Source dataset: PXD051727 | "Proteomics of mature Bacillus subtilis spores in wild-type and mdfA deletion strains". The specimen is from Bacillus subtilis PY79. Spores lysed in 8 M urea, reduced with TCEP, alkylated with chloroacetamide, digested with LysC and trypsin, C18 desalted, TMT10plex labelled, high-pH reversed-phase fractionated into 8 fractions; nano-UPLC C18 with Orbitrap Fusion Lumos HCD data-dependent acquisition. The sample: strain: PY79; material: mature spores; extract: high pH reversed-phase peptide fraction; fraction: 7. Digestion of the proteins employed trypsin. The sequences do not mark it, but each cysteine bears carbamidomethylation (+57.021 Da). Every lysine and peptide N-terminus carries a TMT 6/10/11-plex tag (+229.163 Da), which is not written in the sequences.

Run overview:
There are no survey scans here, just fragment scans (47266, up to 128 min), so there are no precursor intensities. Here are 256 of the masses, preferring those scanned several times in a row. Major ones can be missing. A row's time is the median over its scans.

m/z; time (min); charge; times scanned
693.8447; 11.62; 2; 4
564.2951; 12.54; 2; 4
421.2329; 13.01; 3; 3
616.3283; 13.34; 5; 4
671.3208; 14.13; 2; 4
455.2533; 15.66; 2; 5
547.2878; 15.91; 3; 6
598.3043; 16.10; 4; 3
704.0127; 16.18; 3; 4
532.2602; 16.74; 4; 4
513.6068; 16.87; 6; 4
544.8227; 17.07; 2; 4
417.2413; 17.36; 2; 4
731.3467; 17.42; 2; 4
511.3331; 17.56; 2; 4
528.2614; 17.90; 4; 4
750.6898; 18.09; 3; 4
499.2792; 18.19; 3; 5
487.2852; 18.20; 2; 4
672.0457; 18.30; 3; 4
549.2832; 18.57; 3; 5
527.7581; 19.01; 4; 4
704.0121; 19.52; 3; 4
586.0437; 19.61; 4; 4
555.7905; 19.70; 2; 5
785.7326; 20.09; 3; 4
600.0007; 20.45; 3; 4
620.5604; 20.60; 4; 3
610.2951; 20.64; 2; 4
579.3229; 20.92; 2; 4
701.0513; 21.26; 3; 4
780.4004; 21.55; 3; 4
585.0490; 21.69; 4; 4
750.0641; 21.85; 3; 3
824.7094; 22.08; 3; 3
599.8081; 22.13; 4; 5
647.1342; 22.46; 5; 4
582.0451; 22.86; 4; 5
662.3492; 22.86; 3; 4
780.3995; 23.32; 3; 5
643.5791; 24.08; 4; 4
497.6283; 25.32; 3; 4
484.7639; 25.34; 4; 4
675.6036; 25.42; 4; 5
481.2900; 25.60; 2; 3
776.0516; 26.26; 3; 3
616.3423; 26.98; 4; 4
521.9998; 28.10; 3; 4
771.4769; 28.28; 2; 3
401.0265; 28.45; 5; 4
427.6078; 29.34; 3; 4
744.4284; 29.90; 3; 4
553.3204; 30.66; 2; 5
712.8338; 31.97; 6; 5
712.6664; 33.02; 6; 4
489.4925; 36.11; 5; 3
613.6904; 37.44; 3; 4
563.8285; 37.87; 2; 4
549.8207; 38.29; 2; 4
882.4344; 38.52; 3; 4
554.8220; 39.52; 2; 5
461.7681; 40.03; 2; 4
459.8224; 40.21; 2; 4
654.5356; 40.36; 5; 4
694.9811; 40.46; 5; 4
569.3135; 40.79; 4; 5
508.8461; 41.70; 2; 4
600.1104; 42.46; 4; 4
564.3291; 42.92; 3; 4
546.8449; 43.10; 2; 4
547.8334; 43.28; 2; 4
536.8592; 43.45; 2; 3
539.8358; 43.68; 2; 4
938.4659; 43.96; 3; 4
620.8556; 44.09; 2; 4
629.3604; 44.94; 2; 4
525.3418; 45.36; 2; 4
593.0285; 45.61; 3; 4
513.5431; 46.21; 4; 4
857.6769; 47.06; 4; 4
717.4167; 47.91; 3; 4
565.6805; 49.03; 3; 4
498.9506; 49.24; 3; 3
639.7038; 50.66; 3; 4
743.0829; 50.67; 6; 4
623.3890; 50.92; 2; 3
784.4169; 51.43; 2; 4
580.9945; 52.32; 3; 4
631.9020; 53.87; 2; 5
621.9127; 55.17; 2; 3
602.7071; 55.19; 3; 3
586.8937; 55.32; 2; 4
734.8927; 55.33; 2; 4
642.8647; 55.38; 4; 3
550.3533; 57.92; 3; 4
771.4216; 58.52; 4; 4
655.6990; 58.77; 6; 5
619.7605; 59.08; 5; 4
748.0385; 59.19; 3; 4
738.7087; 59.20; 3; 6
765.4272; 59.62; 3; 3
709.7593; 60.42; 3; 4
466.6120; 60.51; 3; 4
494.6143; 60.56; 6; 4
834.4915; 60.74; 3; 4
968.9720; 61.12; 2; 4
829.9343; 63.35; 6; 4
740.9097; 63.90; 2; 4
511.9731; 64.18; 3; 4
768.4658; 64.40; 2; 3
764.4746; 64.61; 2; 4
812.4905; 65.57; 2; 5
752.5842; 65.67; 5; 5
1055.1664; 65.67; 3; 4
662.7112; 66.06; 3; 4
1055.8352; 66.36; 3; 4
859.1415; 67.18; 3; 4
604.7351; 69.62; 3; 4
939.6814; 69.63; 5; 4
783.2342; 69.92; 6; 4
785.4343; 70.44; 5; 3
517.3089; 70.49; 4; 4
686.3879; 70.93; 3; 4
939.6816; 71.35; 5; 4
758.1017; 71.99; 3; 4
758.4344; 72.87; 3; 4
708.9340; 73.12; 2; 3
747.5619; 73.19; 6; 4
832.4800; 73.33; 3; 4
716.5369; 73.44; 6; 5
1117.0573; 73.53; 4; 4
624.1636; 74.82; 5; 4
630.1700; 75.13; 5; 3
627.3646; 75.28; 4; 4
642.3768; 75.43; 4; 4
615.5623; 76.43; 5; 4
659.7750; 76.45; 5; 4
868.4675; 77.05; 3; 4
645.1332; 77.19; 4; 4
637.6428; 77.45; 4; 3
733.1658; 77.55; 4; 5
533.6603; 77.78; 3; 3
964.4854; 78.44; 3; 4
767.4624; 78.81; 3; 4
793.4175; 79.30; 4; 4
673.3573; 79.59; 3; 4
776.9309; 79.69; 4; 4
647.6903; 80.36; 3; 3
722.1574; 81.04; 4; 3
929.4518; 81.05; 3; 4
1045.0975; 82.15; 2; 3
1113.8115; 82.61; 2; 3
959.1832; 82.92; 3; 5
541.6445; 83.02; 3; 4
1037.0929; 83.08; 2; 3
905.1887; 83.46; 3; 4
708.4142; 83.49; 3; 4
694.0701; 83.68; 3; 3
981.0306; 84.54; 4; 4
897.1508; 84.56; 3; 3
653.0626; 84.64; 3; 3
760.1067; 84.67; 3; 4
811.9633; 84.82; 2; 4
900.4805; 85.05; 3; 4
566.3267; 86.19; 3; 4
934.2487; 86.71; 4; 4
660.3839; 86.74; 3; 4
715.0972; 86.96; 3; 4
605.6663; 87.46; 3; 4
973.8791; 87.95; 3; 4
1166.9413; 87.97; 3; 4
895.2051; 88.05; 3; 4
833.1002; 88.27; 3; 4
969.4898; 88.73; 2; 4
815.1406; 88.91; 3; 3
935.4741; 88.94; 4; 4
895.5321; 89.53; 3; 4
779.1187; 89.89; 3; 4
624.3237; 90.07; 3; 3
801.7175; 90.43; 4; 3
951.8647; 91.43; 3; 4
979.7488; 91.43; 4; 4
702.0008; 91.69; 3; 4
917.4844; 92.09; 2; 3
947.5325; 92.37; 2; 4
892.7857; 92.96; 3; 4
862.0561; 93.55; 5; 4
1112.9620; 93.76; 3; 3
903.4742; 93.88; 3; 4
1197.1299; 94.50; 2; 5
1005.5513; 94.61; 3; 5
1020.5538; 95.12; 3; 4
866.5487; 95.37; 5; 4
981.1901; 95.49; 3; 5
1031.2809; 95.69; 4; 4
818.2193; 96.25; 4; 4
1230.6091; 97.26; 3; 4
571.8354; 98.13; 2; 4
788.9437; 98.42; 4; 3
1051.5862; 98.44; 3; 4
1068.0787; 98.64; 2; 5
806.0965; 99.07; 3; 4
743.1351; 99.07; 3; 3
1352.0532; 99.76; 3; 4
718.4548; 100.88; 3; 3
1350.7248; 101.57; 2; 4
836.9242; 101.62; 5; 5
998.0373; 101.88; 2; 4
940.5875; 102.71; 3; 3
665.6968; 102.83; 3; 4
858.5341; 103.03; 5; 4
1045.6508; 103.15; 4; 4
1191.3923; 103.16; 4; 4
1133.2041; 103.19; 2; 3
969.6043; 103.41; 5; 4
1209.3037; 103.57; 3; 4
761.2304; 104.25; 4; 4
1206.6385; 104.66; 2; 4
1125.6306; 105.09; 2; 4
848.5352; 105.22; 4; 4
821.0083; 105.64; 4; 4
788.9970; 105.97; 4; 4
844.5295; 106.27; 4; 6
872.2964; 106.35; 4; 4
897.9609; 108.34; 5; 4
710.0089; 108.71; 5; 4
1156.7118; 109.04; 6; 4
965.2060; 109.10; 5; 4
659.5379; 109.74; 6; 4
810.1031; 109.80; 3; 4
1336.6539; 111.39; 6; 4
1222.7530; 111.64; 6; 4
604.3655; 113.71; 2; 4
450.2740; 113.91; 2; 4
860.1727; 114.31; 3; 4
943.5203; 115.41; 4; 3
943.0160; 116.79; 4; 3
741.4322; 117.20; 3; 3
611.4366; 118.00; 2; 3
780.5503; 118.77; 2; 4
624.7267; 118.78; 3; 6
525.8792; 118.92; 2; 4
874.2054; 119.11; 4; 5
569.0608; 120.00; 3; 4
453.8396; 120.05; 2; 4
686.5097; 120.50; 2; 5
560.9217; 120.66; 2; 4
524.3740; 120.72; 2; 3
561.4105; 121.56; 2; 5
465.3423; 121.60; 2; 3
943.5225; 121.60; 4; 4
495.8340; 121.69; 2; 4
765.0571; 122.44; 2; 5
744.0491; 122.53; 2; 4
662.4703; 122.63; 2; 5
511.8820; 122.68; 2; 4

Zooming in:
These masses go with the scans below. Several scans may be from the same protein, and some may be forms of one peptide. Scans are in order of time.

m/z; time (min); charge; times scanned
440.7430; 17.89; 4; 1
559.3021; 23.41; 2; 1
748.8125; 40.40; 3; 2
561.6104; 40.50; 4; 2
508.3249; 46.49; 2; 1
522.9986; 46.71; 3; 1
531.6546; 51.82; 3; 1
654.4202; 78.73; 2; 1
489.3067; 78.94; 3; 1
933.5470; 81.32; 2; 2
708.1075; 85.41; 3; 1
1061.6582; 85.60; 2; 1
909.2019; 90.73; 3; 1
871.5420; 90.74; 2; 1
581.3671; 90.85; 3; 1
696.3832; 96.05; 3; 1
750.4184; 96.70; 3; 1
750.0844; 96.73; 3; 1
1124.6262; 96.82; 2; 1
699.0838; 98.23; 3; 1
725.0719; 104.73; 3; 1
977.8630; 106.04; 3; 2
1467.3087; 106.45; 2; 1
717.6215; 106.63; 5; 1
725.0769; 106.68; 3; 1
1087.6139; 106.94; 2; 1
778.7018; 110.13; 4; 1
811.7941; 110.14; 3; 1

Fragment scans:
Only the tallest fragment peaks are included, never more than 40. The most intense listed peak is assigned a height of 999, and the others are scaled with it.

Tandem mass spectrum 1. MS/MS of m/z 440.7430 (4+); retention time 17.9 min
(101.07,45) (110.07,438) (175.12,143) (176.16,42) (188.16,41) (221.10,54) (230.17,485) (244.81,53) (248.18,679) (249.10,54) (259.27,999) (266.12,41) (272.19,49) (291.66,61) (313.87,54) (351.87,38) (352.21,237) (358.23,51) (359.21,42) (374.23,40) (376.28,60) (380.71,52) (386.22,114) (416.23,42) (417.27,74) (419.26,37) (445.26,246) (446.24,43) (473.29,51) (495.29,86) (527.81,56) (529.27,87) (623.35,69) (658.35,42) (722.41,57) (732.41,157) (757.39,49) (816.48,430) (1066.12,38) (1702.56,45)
Identified fragments: imm(H) = 110.07 | y1 = 175.12 | tag ion = 230.17 | int(GAH) = 266.12 | b4++ = 291.66 | b5+++ = 313.87 | b6+++ = 352.21 | y3 = 359.21 | b2 = 374.23 | a3 = 417.27 | b3 = 445.26 | y4 = 446.24 | b6++ = 527.81 | y5-CH4SO = 529.27 | y9++ = 658.35 | y7-CH4SO = 757.39
Putative IDs:
1) SGAHKDIM[Oxidation]SPSR (fairly high, 90%)
From: Putative signal peptide peptidase SppA (sppA, O34525)

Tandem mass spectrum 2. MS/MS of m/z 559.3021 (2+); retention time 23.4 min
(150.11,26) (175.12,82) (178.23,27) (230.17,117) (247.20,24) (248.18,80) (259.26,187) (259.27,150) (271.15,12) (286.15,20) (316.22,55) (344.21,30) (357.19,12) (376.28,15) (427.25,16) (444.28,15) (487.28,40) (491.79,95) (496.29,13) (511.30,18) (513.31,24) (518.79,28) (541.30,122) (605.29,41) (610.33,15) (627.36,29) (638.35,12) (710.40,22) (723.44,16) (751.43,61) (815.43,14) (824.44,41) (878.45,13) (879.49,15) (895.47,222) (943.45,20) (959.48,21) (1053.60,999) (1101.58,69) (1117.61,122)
Identified fragments: y1 = 175.12 | tag ion = 230.17 | y2-NH3 = 286.15 | a1 = 316.22 | b1 = 344.21 | b2-CH4SO = 427.25 | y4-NH3 = 496.29 | y4 = 513.31 | b3-CH4SO = 541.30 | b3 = 605.29 | y5-NH3 = 610.33 | y5 = 627.36 | b4-CH4SO = 638.35 | y6-CH4SO = 710.40 | b5-CH4SO = 751.43 | b5 = 815.43 | b6-CH4SO = 879.49
Putative IDs:
1) NM[Oxidation]NPLQR (fairly high, 90%)
From: PTS system trehalose-specific EIIBC component (treP, P39794)

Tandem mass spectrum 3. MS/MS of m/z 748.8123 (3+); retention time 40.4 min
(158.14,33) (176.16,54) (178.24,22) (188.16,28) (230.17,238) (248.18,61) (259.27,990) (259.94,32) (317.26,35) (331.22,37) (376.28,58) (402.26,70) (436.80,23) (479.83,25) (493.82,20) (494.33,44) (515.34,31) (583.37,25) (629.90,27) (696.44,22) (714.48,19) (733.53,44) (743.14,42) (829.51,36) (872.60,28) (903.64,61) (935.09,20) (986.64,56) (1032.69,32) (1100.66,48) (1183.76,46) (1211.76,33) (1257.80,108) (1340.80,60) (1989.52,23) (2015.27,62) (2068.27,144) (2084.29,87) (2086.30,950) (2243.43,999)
Identified fragments: tag ion = 230.17 | b1 = 331.22 | y1 = 376.28 | b2 = 402.26 | b4++ = 436.80 | b5++ = 493.82 | b5++ isotope = 494.33 | b3 = 515.34 | y2 = 733.53 | b4 = 872.60 | y4 = 903.64 | b5 = 986.64 | y5 = 1032.69 | a7 = 1183.76 | b7 = 1211.76 | y7 = 1257.80 | b8 = 1340.80 | precursor = 2243.43
Putative IDs:
1) TAIKNPQEAVKK as its M+1 isotope (fairly high, 90%)
From: Ribose import ATP-binding protein RbsA (rbsA, P36947)

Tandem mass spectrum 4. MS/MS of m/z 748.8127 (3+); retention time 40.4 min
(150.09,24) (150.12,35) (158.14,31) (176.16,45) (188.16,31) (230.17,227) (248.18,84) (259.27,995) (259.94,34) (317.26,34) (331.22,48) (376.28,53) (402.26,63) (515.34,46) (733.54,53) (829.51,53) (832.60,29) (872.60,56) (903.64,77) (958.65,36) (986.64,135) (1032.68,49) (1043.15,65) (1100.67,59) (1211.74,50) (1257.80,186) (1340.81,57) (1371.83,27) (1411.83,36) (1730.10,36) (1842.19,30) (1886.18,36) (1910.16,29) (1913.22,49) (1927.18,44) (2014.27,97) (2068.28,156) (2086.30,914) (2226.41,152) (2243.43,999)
Identified fragments: tag ion = 230.17 | b1 = 331.22 | y1 = 376.28 | b2 = 402.26 | b3 = 515.34 | y2 = 733.54 | y3 = 832.60 | b4 = 872.60 | y4 = 903.64 | a5 = 958.65 | b5 = 986.64 | y5 = 1032.68 | b7 = 1211.74 | y7 = 1257.80 | b8 = 1340.81 | y8 = 1371.83 | b9 = 1411.83 | y10 = 1842.19 | y11 = 1913.22 | precursor = 2243.43
Putative IDs:
1) TAIKNPQEAVKK as its M+1 isotope (high, 99%)
From: Ribose import ATP-binding protein RbsA (rbsA, P36947)

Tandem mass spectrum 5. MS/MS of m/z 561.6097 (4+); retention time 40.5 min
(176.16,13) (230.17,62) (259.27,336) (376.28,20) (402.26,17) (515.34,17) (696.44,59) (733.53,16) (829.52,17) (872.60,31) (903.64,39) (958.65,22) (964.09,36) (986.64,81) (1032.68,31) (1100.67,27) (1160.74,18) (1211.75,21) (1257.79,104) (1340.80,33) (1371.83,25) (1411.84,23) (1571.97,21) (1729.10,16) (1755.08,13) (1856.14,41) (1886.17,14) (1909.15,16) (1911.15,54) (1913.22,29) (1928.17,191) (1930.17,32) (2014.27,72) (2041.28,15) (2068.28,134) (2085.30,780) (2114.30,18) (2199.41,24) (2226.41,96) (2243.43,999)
Identified fragments: tag ion = 230.17 | y1 = 376.28 | b2 = 402.26 | b3 = 515.34 | y2 = 733.53 | b4 = 872.60 | y4 = 903.64 | a5 = 958.65 | b5 = 986.64 | y5 = 1032.68 | y6 = 1160.74 | b7 = 1211.75 | y7 = 1257.79 | b8 = 1340.80 | y8 = 1371.83 | b9 = 1411.84 | y9 = 1729.10 | y11 = 1913.22 | precursor = 2243.43
Putative IDs:
1) TAIKNPQEAVKK (fairly high, 90%)
From: Ribose import ATP-binding protein RbsA (rbsA, P36947)

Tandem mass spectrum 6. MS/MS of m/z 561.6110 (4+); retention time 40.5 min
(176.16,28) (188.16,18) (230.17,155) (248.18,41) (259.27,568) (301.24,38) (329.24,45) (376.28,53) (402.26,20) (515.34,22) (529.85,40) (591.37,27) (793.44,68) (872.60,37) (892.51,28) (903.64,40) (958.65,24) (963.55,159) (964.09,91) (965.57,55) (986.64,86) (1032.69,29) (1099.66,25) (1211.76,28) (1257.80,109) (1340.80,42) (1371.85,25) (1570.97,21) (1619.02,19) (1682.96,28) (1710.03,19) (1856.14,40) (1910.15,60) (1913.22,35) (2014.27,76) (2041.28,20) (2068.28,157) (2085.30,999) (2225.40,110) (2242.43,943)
The same precursor as scan 5 and at about the same time. The peaks in common include that scan's b7, b8, y1, y4, y5, y7, y8 and y11.
Identified fragments: tag ion = 230.17 | y1 = 376.28 | b2 = 402.26 | b3 = 515.34 | b4 = 872.60 | y4 = 903.64 | a5 = 958.65 | b5 = 986.64 | y5 = 1032.69 | b7 = 1211.76 | y7 = 1257.80 | b8 = 1340.80 | y8 = 1371.85 | y11 = 1913.22
Putative IDs:
1) TAIKNPQEAVKK (fairly high, 90%)
From: Ribose import ATP-binding protein RbsA (rbsA, P36947)

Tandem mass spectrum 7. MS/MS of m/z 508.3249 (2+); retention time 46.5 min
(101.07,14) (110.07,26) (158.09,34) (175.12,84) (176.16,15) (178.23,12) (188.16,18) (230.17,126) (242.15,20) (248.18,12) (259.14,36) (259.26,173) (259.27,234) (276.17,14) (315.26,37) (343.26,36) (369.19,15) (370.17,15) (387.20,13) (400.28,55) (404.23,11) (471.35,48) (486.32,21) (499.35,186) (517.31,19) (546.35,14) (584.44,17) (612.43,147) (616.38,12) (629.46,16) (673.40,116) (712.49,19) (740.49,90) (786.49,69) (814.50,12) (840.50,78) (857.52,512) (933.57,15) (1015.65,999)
Identified fragments: imm(Q) = 101.07 | y1-NH3 = 158.09 | y1 = 175.12 | tag ion = 230.17 | y2-NH3 = 259.14 | y2 = 276.17 | a1 = 315.26 | b1 = 343.26 | y3-NH3 = 387.20 | b2 = 400.28 | y3 = 404.23 | a3 = 471.35 | b3 = 499.35 | y4 = 517.31 | a4 = 584.44 | b4 = 612.43 | y5 = 616.38 | y6 = 673.40 | a5 = 712.49 | b5 = 740.49 | precursor = 1015.65
Putative IDs:
1) LGVLQTR (high, 99%)
From: Ribose import ATP-binding protein RbsA (rbsA, P36947)

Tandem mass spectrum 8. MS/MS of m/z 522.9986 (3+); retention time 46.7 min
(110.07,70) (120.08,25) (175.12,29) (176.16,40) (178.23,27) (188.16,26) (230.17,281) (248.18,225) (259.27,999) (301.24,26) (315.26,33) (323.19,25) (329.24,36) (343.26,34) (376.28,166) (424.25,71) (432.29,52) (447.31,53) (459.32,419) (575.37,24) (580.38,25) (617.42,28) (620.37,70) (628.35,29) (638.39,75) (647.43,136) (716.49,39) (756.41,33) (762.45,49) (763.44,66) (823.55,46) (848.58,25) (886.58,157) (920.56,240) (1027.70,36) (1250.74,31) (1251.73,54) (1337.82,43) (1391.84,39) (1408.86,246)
Identified fragments: imm(F) = 120.08 | tag ion = 230.17 | y1 = 376.28 | y2-H2O = 459.32 | y4 = 647.43 | y5 = 762.45 | b4 = 920.56
Putative IDs:
1) FAKDGITK (low, 50%)
From: Xanthine phosphoribosyltransferase (xpt, P42085), if the peptide is right

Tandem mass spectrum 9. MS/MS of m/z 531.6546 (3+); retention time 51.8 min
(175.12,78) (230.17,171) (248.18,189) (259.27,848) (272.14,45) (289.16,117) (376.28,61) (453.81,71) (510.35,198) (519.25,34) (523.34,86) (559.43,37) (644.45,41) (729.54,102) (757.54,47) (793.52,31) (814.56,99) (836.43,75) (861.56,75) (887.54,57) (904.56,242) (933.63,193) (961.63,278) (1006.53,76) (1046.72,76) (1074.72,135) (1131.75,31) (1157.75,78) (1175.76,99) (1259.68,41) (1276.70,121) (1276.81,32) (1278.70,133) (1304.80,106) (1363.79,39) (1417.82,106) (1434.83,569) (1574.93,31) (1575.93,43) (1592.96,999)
Identified fragments: y1 = 175.12 | tag ion = 230.17 | y2-NH3 = 272.14 | y2 = 289.16 | y4 = 519.25 | a1 = 559.43 | b2 = 644.45 | a3 = 729.54 | b3 = 757.54 | b4 = 814.56 | y7 = 836.43 | a5 = 933.63 | b5 = 961.63 | y9 = 1006.53 | a6 = 1046.72 | b6 = 1074.72 | b7-H2O = 1157.75 | b7 = 1175.76 | a8 = 1276.81 | b8 = 1304.80 | precursor = 1592.96
Putative IDs:
1) KGLGFITENR (high, 99%)
From: Ribose import ATP-binding protein RbsA (rbsA, P36947)

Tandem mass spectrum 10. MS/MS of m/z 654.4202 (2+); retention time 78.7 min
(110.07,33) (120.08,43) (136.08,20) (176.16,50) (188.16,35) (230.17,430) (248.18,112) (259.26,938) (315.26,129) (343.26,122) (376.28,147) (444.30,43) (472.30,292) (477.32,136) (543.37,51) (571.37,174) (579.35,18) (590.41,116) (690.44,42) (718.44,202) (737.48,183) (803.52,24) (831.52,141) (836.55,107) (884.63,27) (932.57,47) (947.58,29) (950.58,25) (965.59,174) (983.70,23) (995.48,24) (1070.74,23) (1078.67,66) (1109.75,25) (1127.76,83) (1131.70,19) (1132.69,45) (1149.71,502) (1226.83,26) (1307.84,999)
Identified fragments: imm(F) = 120.08 | tag ion = 230.17 | a1 = 315.26 | b1 = 343.26 | y1 = 376.28 | a2 = 444.30 | b2 = 472.30 | y2 = 477.32 | a3 = 543.37 | b3 = 571.37 | y3 = 590.41 | a4 = 690.44 | b4 = 718.44 | y4 = 737.48 | a5 = 803.52 | b5 = 831.52 | y5 = 836.55 | b6 = 932.57 | y6-H2O = 947.58 | y6 = 965.59 | precursor = 1307.84
Putative IDs:
1) IEVFLTK (high, 99%)
From: PTS system trehalose-specific EIIBC component (treP, P39794)

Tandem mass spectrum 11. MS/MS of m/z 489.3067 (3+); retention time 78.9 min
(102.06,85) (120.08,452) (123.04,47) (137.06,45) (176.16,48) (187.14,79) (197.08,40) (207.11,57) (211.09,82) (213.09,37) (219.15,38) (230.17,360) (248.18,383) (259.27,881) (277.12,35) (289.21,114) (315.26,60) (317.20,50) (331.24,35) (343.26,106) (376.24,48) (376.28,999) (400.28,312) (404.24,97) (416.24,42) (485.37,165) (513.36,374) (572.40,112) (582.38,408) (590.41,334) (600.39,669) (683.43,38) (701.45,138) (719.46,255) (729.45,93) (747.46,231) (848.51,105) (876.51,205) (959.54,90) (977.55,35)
Identified fragments: imm(E) = 102.06 | imm(F) = 120.08 | tag ion = 230.17 | int(FE) = 277.12 | a1 = 315.26 | b1 = 343.26 | y1 = 376.28 | b2 = 400.28 | a3 = 485.37 | b3 = 513.36 | y3-H2O = 572.40 | b4-H2O = 582.38 | y3 = 590.41 | b4 = 600.39 | y4-H2O = 701.45 | a5 = 719.46 | b5-H2O = 729.45 | b5 = 747.46 | y5-H2O = 848.51 | b6 = 876.51 | b7-H2O = 959.54 | b7 = 977.55
Putative IDs:
1) LGISFETIK (high, 99%)
From: Putative signal peptide peptidase SppA (sppA, O34525)

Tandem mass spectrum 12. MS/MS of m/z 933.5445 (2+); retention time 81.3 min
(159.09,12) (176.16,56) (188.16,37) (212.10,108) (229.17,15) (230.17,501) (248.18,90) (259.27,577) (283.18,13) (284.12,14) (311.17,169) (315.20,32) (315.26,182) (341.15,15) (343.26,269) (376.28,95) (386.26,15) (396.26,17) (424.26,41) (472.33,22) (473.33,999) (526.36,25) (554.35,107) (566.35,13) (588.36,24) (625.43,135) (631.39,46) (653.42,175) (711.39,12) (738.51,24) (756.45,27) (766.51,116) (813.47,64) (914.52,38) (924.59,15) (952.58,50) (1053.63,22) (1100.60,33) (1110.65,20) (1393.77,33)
Identified fragments: imm(W) = 159.09 | int(PN) = 212.10 | tag ion = 230.17 | int(PAD) = 284.12 | int(PNV) = 311.17 | a1 = 315.26 | int(GPAD) = 341.15 | b1 = 343.26 | y1 = 376.28 | int(PNVI) = 424.26 | y2 = 473.33 | a3 = 526.36 | b3 = 554.35 | y3 = 588.36 | a4 = 625.43 | b4 = 653.42 | int(PNVIWT) = 711.39 | a5 = 738.51 | y5 = 756.45 | b5 = 766.51 | y6 = 813.47 | y7 = 914.52 | a6 = 924.59 | b6 = 952.58 | b7 = 1053.63 | y8 = 1100.60 | b8 = 1110.65 | b11 = 1393.77
Putative IDs:
1) LPNVIWTGPADPK (high, 99%)
From: Putative teichuronic acid biosynthesis glycosyltransferase TuaH (tuaH, O32267)

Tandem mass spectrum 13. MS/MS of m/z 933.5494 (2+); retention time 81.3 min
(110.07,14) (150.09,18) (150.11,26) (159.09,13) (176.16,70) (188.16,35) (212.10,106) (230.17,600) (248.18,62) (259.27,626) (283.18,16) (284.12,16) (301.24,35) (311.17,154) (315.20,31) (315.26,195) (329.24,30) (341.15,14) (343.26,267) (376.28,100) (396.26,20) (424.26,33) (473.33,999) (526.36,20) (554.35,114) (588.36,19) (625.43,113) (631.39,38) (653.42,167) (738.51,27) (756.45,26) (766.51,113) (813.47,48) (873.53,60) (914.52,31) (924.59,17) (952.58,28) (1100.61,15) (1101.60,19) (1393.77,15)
Same precursor as scan 12 and at about the same time. Shared peaks include that scan's b6, b11, y1, y2, y3, y5, y6 and y7.
Identified fragments: imm(W) = 159.09 | int(PN) = 212.10 | tag ion = 230.17 | int(PAD) = 284.12 | int(PNV) = 311.17 | a1 = 315.26 | int(GPAD) = 341.15 | b1 = 343.26 | y1 = 376.28 | int(PNVI) = 424.26 | y2 = 473.33 | a3 = 526.36 | b3 = 554.35 | y3 = 588.36 | a4 = 625.43 | b4 = 653.42 | a5 = 738.51 | y5 = 756.45 | b5 = 766.51 | y6 = 813.47 | y7 = 914.52 | a6 = 924.59 | b6 = 952.58 | b11 = 1393.77
Putative IDs:
1) LPNVIWTGPADPK (high, 99%)
From: Putative teichuronic acid biosynthesis glycosyltransferase TuaH (tuaH, O32267)

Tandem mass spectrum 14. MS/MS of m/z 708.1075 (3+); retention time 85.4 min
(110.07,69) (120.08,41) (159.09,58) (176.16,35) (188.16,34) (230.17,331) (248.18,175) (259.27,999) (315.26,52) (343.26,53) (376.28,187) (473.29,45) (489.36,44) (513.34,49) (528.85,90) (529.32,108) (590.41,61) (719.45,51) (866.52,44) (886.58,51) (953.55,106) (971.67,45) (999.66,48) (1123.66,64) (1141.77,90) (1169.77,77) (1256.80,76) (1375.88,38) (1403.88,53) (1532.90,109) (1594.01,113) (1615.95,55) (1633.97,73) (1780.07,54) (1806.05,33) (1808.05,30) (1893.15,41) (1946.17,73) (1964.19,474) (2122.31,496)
Relative to scan 11, the neutral mass is about 656.40 Da heavier. Shared peaks include scan 11's b1, y1 and y3. Moved by the same mass: that scan's b3 to 1169.77 (b7 here), b4 to 1256.80 (b8 here), b5 to 1403.88 (b9 here), b6 to 1532.90 (b10 here), b7 to 1633.97 (b11 here).
Identified fragments: imm(F) = 120.08 | tag ion = 230.17 | a1 = 315.26 | b1 = 343.26 | y1 = 376.28 | y2 = 489.36 | b6++ = 528.85 | b3 = 529.32 | y3 = 590.41 | y4 = 719.45 | y5 = 866.52 | b4 = 886.58 | y6 = 953.55 | a5 = 971.67 | b5 = 999.66 | y8 = 1123.66 | a7 = 1141.77 | b7 = 1169.77 | b8 = 1256.80 | a9 = 1375.88 | b9 = 1403.88 | b10 = 1532.90 | y10 = 1594.01 | b11-H2O = 1615.95 | b11 = 1633.97 | y12 = 1780.07 | precursor = 2122.31
Putative IDs:
1) LADKLGISFETIK (high, 99%)
From: Putative signal peptide peptidase SppA (sppA, O34525)

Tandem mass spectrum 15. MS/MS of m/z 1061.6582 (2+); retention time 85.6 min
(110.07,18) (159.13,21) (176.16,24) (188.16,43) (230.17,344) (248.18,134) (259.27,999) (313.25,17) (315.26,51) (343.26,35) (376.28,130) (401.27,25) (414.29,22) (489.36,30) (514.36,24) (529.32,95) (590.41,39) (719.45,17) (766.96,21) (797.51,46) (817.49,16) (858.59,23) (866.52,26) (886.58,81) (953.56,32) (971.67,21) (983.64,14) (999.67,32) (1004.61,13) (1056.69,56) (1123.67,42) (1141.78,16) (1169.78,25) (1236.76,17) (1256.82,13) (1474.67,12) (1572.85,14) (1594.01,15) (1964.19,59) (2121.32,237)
Same neutral mass as scan 14, in a different charge state and at about the same time. Recurring here: scan 14's y1, y2, y3, y4, y5, y6, y8 and y10.
Identified fragments: tag ion = 230.17 | a1 = 315.26 | b1 = 343.26 | y1 = 376.28 | b2 = 414.29 | y2 = 489.36 | b3 = 529.32 | y3 = 590.41 | y4 = 719.45 | b10++ = 766.96 | y10++ = 797.51 | b11++ = 817.49 | a4 = 858.59 | y5 = 866.52 | b4 = 886.58 | y6 = 953.56 | a5 = 971.67 | b5 = 999.67 | b6 = 1056.69 | y8 = 1123.67 | a7 = 1141.78 | b7 = 1169.78 | y9 = 1236.76 | b8 = 1256.82 | y10 = 1594.01
Putative IDs:
1) LADKLGISFETIK (high, 99%)
From: Putative signal peptide peptidase SppA (sppA, O34525)

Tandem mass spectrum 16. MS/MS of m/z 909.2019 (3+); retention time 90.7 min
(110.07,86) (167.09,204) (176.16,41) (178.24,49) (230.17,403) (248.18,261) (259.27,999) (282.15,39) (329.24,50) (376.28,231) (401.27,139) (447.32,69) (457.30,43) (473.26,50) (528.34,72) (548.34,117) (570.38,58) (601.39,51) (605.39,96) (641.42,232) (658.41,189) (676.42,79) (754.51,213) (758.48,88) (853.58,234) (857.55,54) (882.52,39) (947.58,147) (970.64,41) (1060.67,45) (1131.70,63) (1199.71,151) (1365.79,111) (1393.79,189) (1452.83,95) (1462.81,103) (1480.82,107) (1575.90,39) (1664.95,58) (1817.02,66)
Identified fragments: no assignments
Putative IDs: no confident match

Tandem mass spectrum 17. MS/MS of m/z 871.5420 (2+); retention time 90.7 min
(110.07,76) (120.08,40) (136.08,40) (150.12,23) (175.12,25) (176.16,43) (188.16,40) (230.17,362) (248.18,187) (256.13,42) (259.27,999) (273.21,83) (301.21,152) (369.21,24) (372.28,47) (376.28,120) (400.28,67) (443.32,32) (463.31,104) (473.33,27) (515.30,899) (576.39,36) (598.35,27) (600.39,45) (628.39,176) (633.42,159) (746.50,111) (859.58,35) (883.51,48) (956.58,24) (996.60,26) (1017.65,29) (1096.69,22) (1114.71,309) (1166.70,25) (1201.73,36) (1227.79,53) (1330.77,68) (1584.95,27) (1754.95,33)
Identified fragments: tag ion = 230.17 | int(PGT) = 256.13 | a1 = 273.21 | b1 = 301.21 | int(IPGT) = 369.21 | a2 = 372.28 | y1 = 376.28 | b2 = 400.28 | y2 = 463.31 | b3 = 515.30 | y3 = 576.39 | a4 = 600.39 | b4 = 628.39 | y4 = 633.42 | y5 = 746.50 | y6 = 859.58 | b7 = 883.51 | b8 = 996.60 | y8 = 1017.65 | y9-H2O = 1096.69 | y9 = 1114.71 | b10 = 1166.70 | y10 = 1227.79
Putative IDs:
1) AVDIPGTILGLSK (high, 99%)
From: Organic hydroperoxide resistance transcriptional regulator (ohrR, O34777)

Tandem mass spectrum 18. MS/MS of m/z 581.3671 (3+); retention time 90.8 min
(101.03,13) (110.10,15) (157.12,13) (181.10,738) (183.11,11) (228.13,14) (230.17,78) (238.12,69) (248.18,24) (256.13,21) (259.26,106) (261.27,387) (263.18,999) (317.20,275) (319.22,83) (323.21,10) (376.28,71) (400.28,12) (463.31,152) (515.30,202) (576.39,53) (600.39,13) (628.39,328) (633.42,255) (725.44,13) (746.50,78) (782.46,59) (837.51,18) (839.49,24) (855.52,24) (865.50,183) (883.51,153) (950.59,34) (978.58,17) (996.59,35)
The same neutral mass as scan 17, at another charge and at about the same time. Recurring here: scan 17's b4, b7, b8, y1, y2, y3, y4 and y5.
Identified fragments: tag ion = 230.17 | int(PGT-H2O) = 238.12 | int(PGT) = 256.13 | y1 = 376.28 | b2 = 400.28 | y2 = 463.31 | b3 = 515.30 | y3 = 576.39 | a4 = 600.39 | b4 = 628.39 | y4 = 633.42 | b5 = 725.44 | y5 = 746.50 | b6 = 782.46 | a7 = 855.52 | b7-H2O = 865.50 | b7 = 883.51 | b8-H2O = 978.58 | b8 = 996.59
Putative IDs:
1) AVDIPGTILGLSK (high, 99%)
From: Organic hydroperoxide resistance transcriptional regulator (ohrR, O34777)

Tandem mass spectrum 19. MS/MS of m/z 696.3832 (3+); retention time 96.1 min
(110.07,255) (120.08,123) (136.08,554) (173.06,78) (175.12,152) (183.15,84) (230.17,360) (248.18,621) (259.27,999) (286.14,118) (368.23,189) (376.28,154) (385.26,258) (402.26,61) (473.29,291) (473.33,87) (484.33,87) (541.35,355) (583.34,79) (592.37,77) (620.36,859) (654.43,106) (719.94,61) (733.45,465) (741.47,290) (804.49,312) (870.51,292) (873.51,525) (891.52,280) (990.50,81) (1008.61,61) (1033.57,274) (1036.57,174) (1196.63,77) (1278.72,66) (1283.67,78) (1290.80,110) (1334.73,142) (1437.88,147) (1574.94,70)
Identified fragments: imm(F) = 120.08 | imm(Y) = 136.08 | y1 = 175.12 | tag ion = 230.17 | y3-NH3 = 368.23 | y3 = 385.26 | b2 = 402.26 | b3 = 473.29 | y4 = 484.33 | y5 = 541.35 | a4 = 592.37 | b4 = 620.36 | y6 = 654.43 | b5 = 733.45 | y7 = 741.47 | b6 = 804.49 | y8 = 870.51 | b7-H2O = 873.51 | b7 = 891.52 | y9 = 1033.57 | b8-H2O = 1036.57 | y10 = 1196.63 | y11 = 1283.67
Putative IDs:
1) TAAFIASYYESLGVPIR (high, 99%)
From: Putative amidohydrolase YhaA (yhaA, O07598)

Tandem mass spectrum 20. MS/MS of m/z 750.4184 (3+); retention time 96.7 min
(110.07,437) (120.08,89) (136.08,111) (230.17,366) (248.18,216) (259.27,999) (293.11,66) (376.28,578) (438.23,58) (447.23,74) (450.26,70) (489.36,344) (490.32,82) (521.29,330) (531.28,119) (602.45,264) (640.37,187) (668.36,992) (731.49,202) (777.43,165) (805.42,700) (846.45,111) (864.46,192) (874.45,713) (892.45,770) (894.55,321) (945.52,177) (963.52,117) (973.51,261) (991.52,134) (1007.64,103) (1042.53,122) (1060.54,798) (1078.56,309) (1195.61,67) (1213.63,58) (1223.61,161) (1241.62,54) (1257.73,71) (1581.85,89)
Identified fragments: imm(H) = 110.07 | imm(F) = 120.08 | imm(Y) = 136.08 | tag ion = 230.17 | int(YE) = 293.11 | y1 = 376.28 | b2 = 450.26 | y2 = 489.36 | b3 = 521.29 | y3 = 602.45 | a4 = 640.37 | b4 = 668.36 | y4 = 731.49 | a5 = 777.43 | b5 = 805.42 | a6 = 864.46 | b6-H2O = 874.45 | b6 = 892.45 | y5 = 894.55 | a7 = 963.52 | b7-H2O = 973.51 | b7 = 991.52 | y6 = 1007.64 | b8-H2O = 1060.54 | b8 = 1078.56 | a9 = 1213.63 | b9-H2O = 1223.61 | b9 = 1241.62 | y8 = 1257.73
Putative IDs:
1) GYAFHSVSYLYELIK as its M+1 isotope (high, 99%)
From: Thioredoxin-like protein YusE (yusE, O32171)

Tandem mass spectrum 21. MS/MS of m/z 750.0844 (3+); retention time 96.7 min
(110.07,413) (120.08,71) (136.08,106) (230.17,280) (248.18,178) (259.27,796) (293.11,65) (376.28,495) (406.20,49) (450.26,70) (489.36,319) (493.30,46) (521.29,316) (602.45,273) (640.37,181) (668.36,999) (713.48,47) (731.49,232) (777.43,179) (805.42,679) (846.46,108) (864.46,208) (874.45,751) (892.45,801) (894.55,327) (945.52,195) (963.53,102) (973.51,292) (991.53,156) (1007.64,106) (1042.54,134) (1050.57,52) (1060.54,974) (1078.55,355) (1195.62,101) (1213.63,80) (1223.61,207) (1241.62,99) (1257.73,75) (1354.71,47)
Identified fragments: imm(H) = 110.07 | imm(F) = 120.08 | imm(Y) = 136.08 | tag ion = 230.17 | int(YE) = 293.11 | y1 = 376.28 | int(LYE) = 406.20 | b2 = 450.26 | y2 = 489.36 | a3 = 493.30 | b3 = 521.29 | y3 = 602.45 | a4 = 640.37 | b4 = 668.36 | y4-H2O = 713.48 | y4 = 731.49 | a5 = 777.43 | b5 = 805.42 | a6 = 864.46 | b6-H2O = 874.45 | b6 = 892.45 | y5 = 894.55 | a7 = 963.53 | b7-H2O = 973.51 | b7 = 991.53 | y6 = 1007.64 | a8 = 1050.57 | b8-H2O = 1060.54 | b8 = 1078.55 | a9 = 1213.63 | b9-H2O = 1223.61 | b9 = 1241.62 | y8 = 1257.73 | b10 = 1354.71
Putative IDs:
1) GYAFHSVSYLYELIK (high, 99%)
From: Thioredoxin-like protein YusE (yusE, O32171)

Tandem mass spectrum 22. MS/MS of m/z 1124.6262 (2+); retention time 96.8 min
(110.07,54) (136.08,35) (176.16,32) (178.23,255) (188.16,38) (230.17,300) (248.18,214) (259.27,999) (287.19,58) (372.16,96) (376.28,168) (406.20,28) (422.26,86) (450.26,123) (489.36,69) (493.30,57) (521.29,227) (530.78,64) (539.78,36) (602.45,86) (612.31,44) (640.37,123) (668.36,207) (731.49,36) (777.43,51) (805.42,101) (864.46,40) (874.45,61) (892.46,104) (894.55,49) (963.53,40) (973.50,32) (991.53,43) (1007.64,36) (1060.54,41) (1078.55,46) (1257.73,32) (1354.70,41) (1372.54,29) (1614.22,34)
The same neutral mass as scan 21, in a different charge state and at about the same time. Recurring here: scan 21's b10, y1, y2, y3, y4, y5, y6 and y8.
Identified fragments: imm(H) = 110.07 | imm(Y) = 136.08 | tag ion = 230.17 | b1 = 287.19 | y1 = 376.28 | int(LYE) = 406.20 | a2 = 422.26 | b2 = 450.26 | y2 = 489.36 | a3 = 493.30 | b3 = 521.29 | b8-H2O++ = 530.78 | b8++ = 539.78 | y3 = 602.45 | b9-H2O++ = 612.31 | a4 = 640.37 | b4 = 668.36 | y4 = 731.49 | a5 = 777.43 | b5 = 805.42 | a6 = 864.46 | b6-H2O = 874.45 | b6 = 892.46 | y5 = 894.55 | a7 = 963.53 | b7-H2O = 973.50 | b7 = 991.53 | y6 = 1007.64 | b8-H2O = 1060.54 | b8 = 1078.55 | y8 = 1257.73 | b10 = 1354.70
Putative IDs:
1) GYAFHSVSYLYELIK (high, 99%)
From: Thioredoxin-like protein YusE (yusE, O32171)

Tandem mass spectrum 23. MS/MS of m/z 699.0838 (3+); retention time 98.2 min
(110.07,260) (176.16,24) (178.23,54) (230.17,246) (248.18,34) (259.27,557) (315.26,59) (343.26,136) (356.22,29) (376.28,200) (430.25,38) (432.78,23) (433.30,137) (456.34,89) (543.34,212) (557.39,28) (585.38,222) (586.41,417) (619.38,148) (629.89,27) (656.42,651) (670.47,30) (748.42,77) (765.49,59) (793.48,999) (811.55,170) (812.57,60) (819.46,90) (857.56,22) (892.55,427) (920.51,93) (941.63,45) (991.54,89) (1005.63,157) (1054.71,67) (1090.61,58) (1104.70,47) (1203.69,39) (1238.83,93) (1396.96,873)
Identified fragments: imm(H) = 110.07 | tag ion = 230.17 | y1 = 376.28 | b2 = 430.25 | y2 = 433.30 | b3 = 543.34 | y3 = 619.38 | b10-H2O++ = 629.89 | b4 = 656.42 | y4 = 748.42 | b5 = 793.48 | y5 = 819.46 | b6 = 892.55 | y6 = 920.51 | y7 = 991.54 | b7 = 1005.63 | y8 = 1090.61 | b8 = 1104.70 | y9 = 1203.69
Putative IDs:
1) EAIIHVIVATAEWGK (high, 99%)
From: Putative teichuronic acid biosynthesis glycosyltransferase TuaH (tuaH, O32267)
Looks chimeric with: LLEIIPIK [z=2] - b2 = 456.34 | b3 = 585.38 | y3 = 586.41 | b5 = 811.55 | y6 = 941.63 | y7 = 1054.71

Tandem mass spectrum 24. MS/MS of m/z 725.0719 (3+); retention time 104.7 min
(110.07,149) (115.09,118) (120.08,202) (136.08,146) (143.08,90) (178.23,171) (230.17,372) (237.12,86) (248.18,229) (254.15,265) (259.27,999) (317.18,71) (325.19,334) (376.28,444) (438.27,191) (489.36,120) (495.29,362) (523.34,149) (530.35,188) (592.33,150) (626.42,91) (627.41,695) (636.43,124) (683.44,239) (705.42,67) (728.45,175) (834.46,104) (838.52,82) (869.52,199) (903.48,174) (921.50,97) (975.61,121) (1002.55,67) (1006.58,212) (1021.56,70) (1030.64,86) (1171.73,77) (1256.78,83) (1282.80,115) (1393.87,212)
Identified fragments: imm(F) = 120.08 | imm(Y) = 136.08 | tag ion = 230.17 | y1 = 376.28 | y2 = 523.34 | b3 = 592.33 | y3 = 636.43 | b4 = 705.42 | b5 = 834.46 | b6-H2O = 903.48 | b6 = 921.50 | b7-H2O = 1002.55
Putative IDs:
1) AYQIESVPCFLLFK (fairly high, 90%)
From: Thioredoxin-like protein YusE (yusE, O32171)

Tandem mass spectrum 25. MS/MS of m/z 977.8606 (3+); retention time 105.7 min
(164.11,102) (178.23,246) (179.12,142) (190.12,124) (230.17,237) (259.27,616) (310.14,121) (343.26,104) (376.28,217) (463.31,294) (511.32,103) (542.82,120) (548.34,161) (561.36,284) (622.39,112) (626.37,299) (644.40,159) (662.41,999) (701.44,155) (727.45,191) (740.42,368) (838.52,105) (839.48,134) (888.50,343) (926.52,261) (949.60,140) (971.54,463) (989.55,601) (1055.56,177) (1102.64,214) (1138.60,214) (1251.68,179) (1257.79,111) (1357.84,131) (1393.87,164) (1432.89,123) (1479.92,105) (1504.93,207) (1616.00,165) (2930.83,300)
Identified fragments: tag ion = 230.17 | b1 = 343.26 | y1 = 376.28 | y2 = 463.31 | b3 = 561.36 | y3 = 626.37 | b4-H2O = 644.40 | b4 = 662.41 | y4 = 740.42 | y5 = 839.48 | b6 = 888.50 | y6 = 926.52 | b7-H2O = 971.54 | b7 = 989.55 | y7 = 1055.56 | b8 = 1102.64 | y8-CH4SO = 1138.60 | y9-CH4SO = 1251.68
Putative IDs:
1) IFATPETLTGSLGVIM[Oxidation]ESVNYSK (high, 99%)
From: Putative signal peptide peptidase SppA (sppA, O34525)

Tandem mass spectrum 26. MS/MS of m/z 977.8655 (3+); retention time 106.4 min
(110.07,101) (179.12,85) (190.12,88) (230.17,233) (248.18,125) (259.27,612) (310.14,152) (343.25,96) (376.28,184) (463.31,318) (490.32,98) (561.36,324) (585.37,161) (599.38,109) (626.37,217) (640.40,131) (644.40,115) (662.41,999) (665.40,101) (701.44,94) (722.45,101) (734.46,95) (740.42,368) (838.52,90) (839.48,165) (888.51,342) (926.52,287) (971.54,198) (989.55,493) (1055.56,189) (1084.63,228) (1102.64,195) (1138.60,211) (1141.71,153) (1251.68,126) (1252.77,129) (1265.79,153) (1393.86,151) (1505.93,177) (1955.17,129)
Same precursor as scan 25. The peaks in common include scan 25's b8, y1, y2, y3, y4, y5, y6 and y7.
Identified fragments: tag ion = 230.17 | b1 = 343.25 | y1 = 376.28 | y2 = 463.31 | b2 = 490.32 | b3 = 561.36 | y3 = 626.37 | b4-H2O = 644.40 | b4 = 662.41 | y4 = 740.42 | y5 = 839.48 | b6 = 888.51 | y6 = 926.52 | b7-H2O = 971.54 | b7 = 989.55 | y7 = 1055.56 | b8-H2O = 1084.63 | b8 = 1102.64 | y8-CH4SO = 1138.60 | y9-CH4SO = 1251.68
Putative IDs:
1) IFATPETLTGSLGVIM[Oxidation]ESVNYSK (high, 99%)
From: Putative signal peptide peptidase SppA (sppA, O34525)

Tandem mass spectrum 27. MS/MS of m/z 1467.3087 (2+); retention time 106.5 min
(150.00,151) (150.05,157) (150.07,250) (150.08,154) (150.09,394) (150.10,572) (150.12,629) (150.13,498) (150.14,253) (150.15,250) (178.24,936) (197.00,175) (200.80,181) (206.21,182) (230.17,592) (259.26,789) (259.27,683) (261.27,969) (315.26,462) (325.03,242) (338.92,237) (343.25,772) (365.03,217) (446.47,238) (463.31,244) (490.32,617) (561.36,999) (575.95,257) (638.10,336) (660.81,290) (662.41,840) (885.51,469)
Identified fragments: tag ion = 230.17 | a1 = 315.26 | b1 = 343.25 | y2 = 463.31 | b2 = 490.32 | b3 = 561.36 | b4 = 662.41
Putative IDs:
1) IFATPETLTGSLGVIM[Oxidation]ESVNYSK as its M+2 isotope (low, 60%)
From: Putative signal peptide peptidase SppA (sppA, O34525), if the peptide is right

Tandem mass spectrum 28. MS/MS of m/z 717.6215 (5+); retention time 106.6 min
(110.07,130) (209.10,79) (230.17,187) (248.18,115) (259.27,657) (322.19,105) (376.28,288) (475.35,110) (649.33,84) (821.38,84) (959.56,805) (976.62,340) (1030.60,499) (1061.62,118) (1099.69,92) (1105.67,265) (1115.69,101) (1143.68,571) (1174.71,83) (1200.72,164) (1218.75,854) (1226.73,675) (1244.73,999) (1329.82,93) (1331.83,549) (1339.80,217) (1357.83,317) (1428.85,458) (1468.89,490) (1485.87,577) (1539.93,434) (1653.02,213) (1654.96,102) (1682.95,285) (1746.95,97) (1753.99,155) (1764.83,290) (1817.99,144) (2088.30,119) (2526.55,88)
Identified fragments: imm(H) = 110.07 | int(AH) = 209.10 | tag ion = 230.17 | int(IAH) = 322.19 | y1 = 376.28 | b5 = 959.56 | y5 = 976.62 | b6 = 1030.60 | y6 = 1105.67 | a7 = 1115.69 | b7 = 1143.68 | y7 = 1218.75 | b8-H2O = 1226.73 | b8 = 1244.73 | y8 = 1331.83 | b9-H2O = 1339.80 | b10 = 1428.85 | y9 = 1468.89 | b11 = 1485.87 | y10 = 1539.93 | y11 = 1653.02 | b14-CH4SO = 1682.95 | b14 = 1746.95 | b15-CH4SO = 1753.99 | b15 = 1817.99
Putative IDs:
1) KGEADAITIAGM[Oxidation]GGALIAHILEAGKDK as its M+1 isotope (medium, 80%)
2) KGEADAITIAGMGGSLIAHILEAGKDK as its M+1 isotope (very low, 20%)
From: tRNA (adenine(22)-N(1))-methyltransferase (trmK, P54471), if the peptide is right

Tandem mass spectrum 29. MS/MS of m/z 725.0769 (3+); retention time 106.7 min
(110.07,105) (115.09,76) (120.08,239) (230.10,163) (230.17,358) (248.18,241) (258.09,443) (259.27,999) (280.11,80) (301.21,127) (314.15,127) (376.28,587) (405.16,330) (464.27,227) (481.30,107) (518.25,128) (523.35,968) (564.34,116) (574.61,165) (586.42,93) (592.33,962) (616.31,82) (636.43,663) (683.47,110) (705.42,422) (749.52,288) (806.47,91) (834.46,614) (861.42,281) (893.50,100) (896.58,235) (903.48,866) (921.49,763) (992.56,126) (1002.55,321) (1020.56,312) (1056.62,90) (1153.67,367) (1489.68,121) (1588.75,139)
Same precursor as scan 24, but 2 min later. The peaks in common include scan 24's b3, b4, b5, b6, y1, y2 and y3.
Identified fragments: imm(F) = 120.08 | int(PC-CO) = 230.10 | tag ion = 230.17 | int(PC) = 258.09 | b1 = 301.21 | y1 = 376.28 | int(PCF) = 405.16 | b2 = 464.27 | int(PCFL) = 518.25 | y2 = 523.35 | a3 = 564.34 | b3 = 592.33 | y3 = 636.43 | b4 = 705.42 | y4 = 749.52 | a5 = 806.47 | b5 = 834.46 | a6 = 893.50 | y5 = 896.58 | b6-H2O = 903.48 | b6 = 921.49 | a7 = 992.56 | b7-H2O = 1002.55 | b7 = 1020.56 | y6 = 1056.62 | y7 = 1153.67
Putative IDs:
1) AYQIESVPCFLLFK (high, 99%)
From: Thioredoxin-like protein YusE (yusE, O32171)

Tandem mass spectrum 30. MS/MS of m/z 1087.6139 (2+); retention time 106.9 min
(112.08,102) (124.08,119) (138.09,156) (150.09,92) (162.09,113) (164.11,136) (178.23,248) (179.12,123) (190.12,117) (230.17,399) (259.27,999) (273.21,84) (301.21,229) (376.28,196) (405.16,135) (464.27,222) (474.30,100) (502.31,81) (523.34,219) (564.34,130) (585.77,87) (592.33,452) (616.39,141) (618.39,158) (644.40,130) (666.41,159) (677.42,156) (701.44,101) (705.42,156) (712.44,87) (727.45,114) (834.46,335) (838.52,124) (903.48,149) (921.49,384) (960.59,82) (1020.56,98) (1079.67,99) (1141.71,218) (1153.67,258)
Identified fragments: tag ion = 230.17 | a1 = 273.21 | b1 = 301.21 | y1 = 376.28 | int(PCF) = 405.16 | b2 = 464.27 | y2 = 523.34 | a3 = 564.34 | b3 = 592.33 | a4 = 677.42 | b4 = 705.42 | b5 = 834.46 | b6-H2O = 903.48 | b6 = 921.49 | b7 = 1020.56 | y7 = 1153.67
Putative IDs:
1) AYQIESVPCFLLFK as its M+1 isotope (high, 99%)
From: Thioredoxin-like protein YusE (yusE, O32171)

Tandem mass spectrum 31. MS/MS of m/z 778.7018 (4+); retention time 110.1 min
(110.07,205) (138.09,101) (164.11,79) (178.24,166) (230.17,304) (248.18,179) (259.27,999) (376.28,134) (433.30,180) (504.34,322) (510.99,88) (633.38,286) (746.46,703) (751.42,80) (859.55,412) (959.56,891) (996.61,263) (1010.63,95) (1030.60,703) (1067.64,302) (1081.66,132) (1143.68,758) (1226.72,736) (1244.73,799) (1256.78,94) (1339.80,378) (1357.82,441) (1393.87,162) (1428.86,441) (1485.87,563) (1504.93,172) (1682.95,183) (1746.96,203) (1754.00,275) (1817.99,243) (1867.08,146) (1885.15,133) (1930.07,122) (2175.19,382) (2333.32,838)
Identified fragments: imm(H) = 110.07 | tag ion = 230.17 | y1 = 376.28 | y2 = 433.30 | y3 = 504.34 | y4 = 633.38 | y5 = 746.46 | b19+++ = 751.42 | y6 = 859.55 | b5 = 959.56 | y7 = 996.61 | b6 = 1030.60 | y8 = 1067.64 | b7 = 1143.68 | b8-H2O = 1226.72 | b8 = 1244.73 | b9-H2O = 1339.80 | b9 = 1357.82 | b10 = 1428.86 | b11 = 1485.87 | y15 = 1682.95 | b14 = 1746.96 | y16 = 1754.00 | b15 = 1817.99 | y17 = 1867.08
Putative IDs:
1) KGEADAITIAGM[Oxidation]GGALIAHILEAGK as its M+1 isotope (low, 60%)
2) KGEADAITIAGMGGSLIAHILEAGK as its M+1 isotope (low, 40%)
From: tRNA (adenine(22)-N(1))-methyltransferase (trmK, P54471), if the peptide is right

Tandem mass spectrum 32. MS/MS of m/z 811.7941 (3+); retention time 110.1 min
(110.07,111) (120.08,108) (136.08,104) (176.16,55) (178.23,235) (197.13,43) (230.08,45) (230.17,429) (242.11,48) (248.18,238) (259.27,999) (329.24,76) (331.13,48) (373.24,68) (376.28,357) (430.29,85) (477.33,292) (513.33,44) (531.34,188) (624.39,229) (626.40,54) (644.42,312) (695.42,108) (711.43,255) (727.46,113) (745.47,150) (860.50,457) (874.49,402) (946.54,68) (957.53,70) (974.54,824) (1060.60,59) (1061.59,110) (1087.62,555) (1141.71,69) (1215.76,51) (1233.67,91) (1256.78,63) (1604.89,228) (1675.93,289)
Identified fragments: imm(F) = 120.08 | imm(Y) = 136.08 | int(DN) = 230.08 | tag ion = 230.17 | int(TDN) = 331.13 | y1 = 376.28 | b2 = 430.29 | y2 = 477.33 | b3-H2O = 513.33 | b3 = 531.34 | y3 = 624.39 | b4-H2O = 626.40 | b4 = 644.42 | y4 = 711.43 | b5-H2O = 727.46 | b5 = 745.47 | b6 = 860.50 | y5 = 874.49 | a7 = 946.54 | b7 = 974.54 | b8 = 1087.62
Putative IDs:
1) SLTLTDNLLTASVYSFTK as its M+1 isotope (high, 99%)
From: Xanthine phosphoribosyltransferase (xpt, P42085)

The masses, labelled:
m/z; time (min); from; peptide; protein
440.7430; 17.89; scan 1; SGAHKDIM[Oxidation]SPSR; sppA
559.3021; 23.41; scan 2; NM[Oxidation]NPLQR; treP
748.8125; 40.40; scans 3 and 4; TAIKNPQEAVKK as its M+1 isotope; rbsA
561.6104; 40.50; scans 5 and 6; TAIKNPQEAVKK; rbsA
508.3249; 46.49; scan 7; LGVLQTR; rbsA
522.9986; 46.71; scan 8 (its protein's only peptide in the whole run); FAKDGITK (uncertain); xpt, if the peptide is right (rests on one peptide)
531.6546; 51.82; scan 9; KGLGFITENR; rbsA
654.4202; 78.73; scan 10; IEVFLTK; treP
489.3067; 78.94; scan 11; LGISFETIK; sppA
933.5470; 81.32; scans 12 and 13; LPNVIWTGPADPK; tuaH
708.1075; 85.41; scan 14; LADKLGISFETIK; sppA
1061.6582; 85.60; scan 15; LADKLGISFETIK; sppA
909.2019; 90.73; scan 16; unknown; -
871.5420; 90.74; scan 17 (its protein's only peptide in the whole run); AVDIPGTILGLSK; ohrR (rests on one peptide)
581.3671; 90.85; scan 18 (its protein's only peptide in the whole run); AVDIPGTILGLSK; ohrR (rests on one peptide)
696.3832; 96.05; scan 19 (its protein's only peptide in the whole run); TAAFIASYYESLGVPIR; yhaA (rests on one peptide)
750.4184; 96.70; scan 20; GYAFHSVSYLYELIK as its M+1 isotope; yusE
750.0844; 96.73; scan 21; GYAFHSVSYLYELIK; yusE
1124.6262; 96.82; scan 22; GYAFHSVSYLYELIK; yusE
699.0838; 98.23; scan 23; EAIIHVIVATAEWGK; tuaH
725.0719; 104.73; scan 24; AYQIESVPCFLLFK; yusE
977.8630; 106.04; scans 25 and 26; IFATPETLTGSLGVIM[Oxidation]ESVNYSK; sppA
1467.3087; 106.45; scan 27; IFATPETLTGSLGVIM[Oxidation]ESVNYSK as its M+2 isotope (uncertain); sppA, if the peptide is right
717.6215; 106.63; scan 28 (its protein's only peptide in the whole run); KGEADAITIAGM[Oxidation]GGALIAHILEAGKDK as its M+1 isotope (uncertain); trmK, if the peptide is right (rests on one peptide)
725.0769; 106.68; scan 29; AYQIESVPCFLLFK; yusE
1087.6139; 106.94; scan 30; AYQIESVPCFLLFK as its M+1 isotope; yusE
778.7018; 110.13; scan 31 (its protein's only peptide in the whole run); KGEADAITIAGM[Oxidation]GGALIAHILEAGK as its M+1 isotope (uncertain); trmK, if the peptide is right (rests on one peptide)
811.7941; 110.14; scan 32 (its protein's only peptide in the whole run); SLTLTDNLLTASVYSFTK as its M+1 isotope; xpt (rests on one peptide)

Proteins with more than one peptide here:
- Scans 1, 11, 14, 15, 25 and 26: 4 peptides of Putative signal peptide peptidase SppA (sppA, O34525). These scans cover residues 159-206 of its 335 residues. Scan 27 may belong here too.
- Scans 2 and 10: 2 peptides of PTS system trehalose-specific EIIBC component (treP, P39794). These scans cover residues 99-105 and 249-255 of its 470 residues.
- Scans 3, 4, 5, 6, 7 and 9: 3 peptides of Ribose import ATP-binding protein RbsA (rbsA, P36947). These scans cover residues 108-114 and 315-335 of its 493 residues.
- Scans 12, 13 and 23: 2 peptides of Putative teichuronic acid biosynthesis glycosyltransferase TuaH (tuaH, O32267). These scans cover residues 5-19 and 271-283 of its 397 residues.
- Scans 20, 21, 22, 24, 29 and 30: 2 peptides of Thioredoxin-like protein YusE (yusE, O32171). These scans cover residues 62-75 and 83-97 of its 106 residues.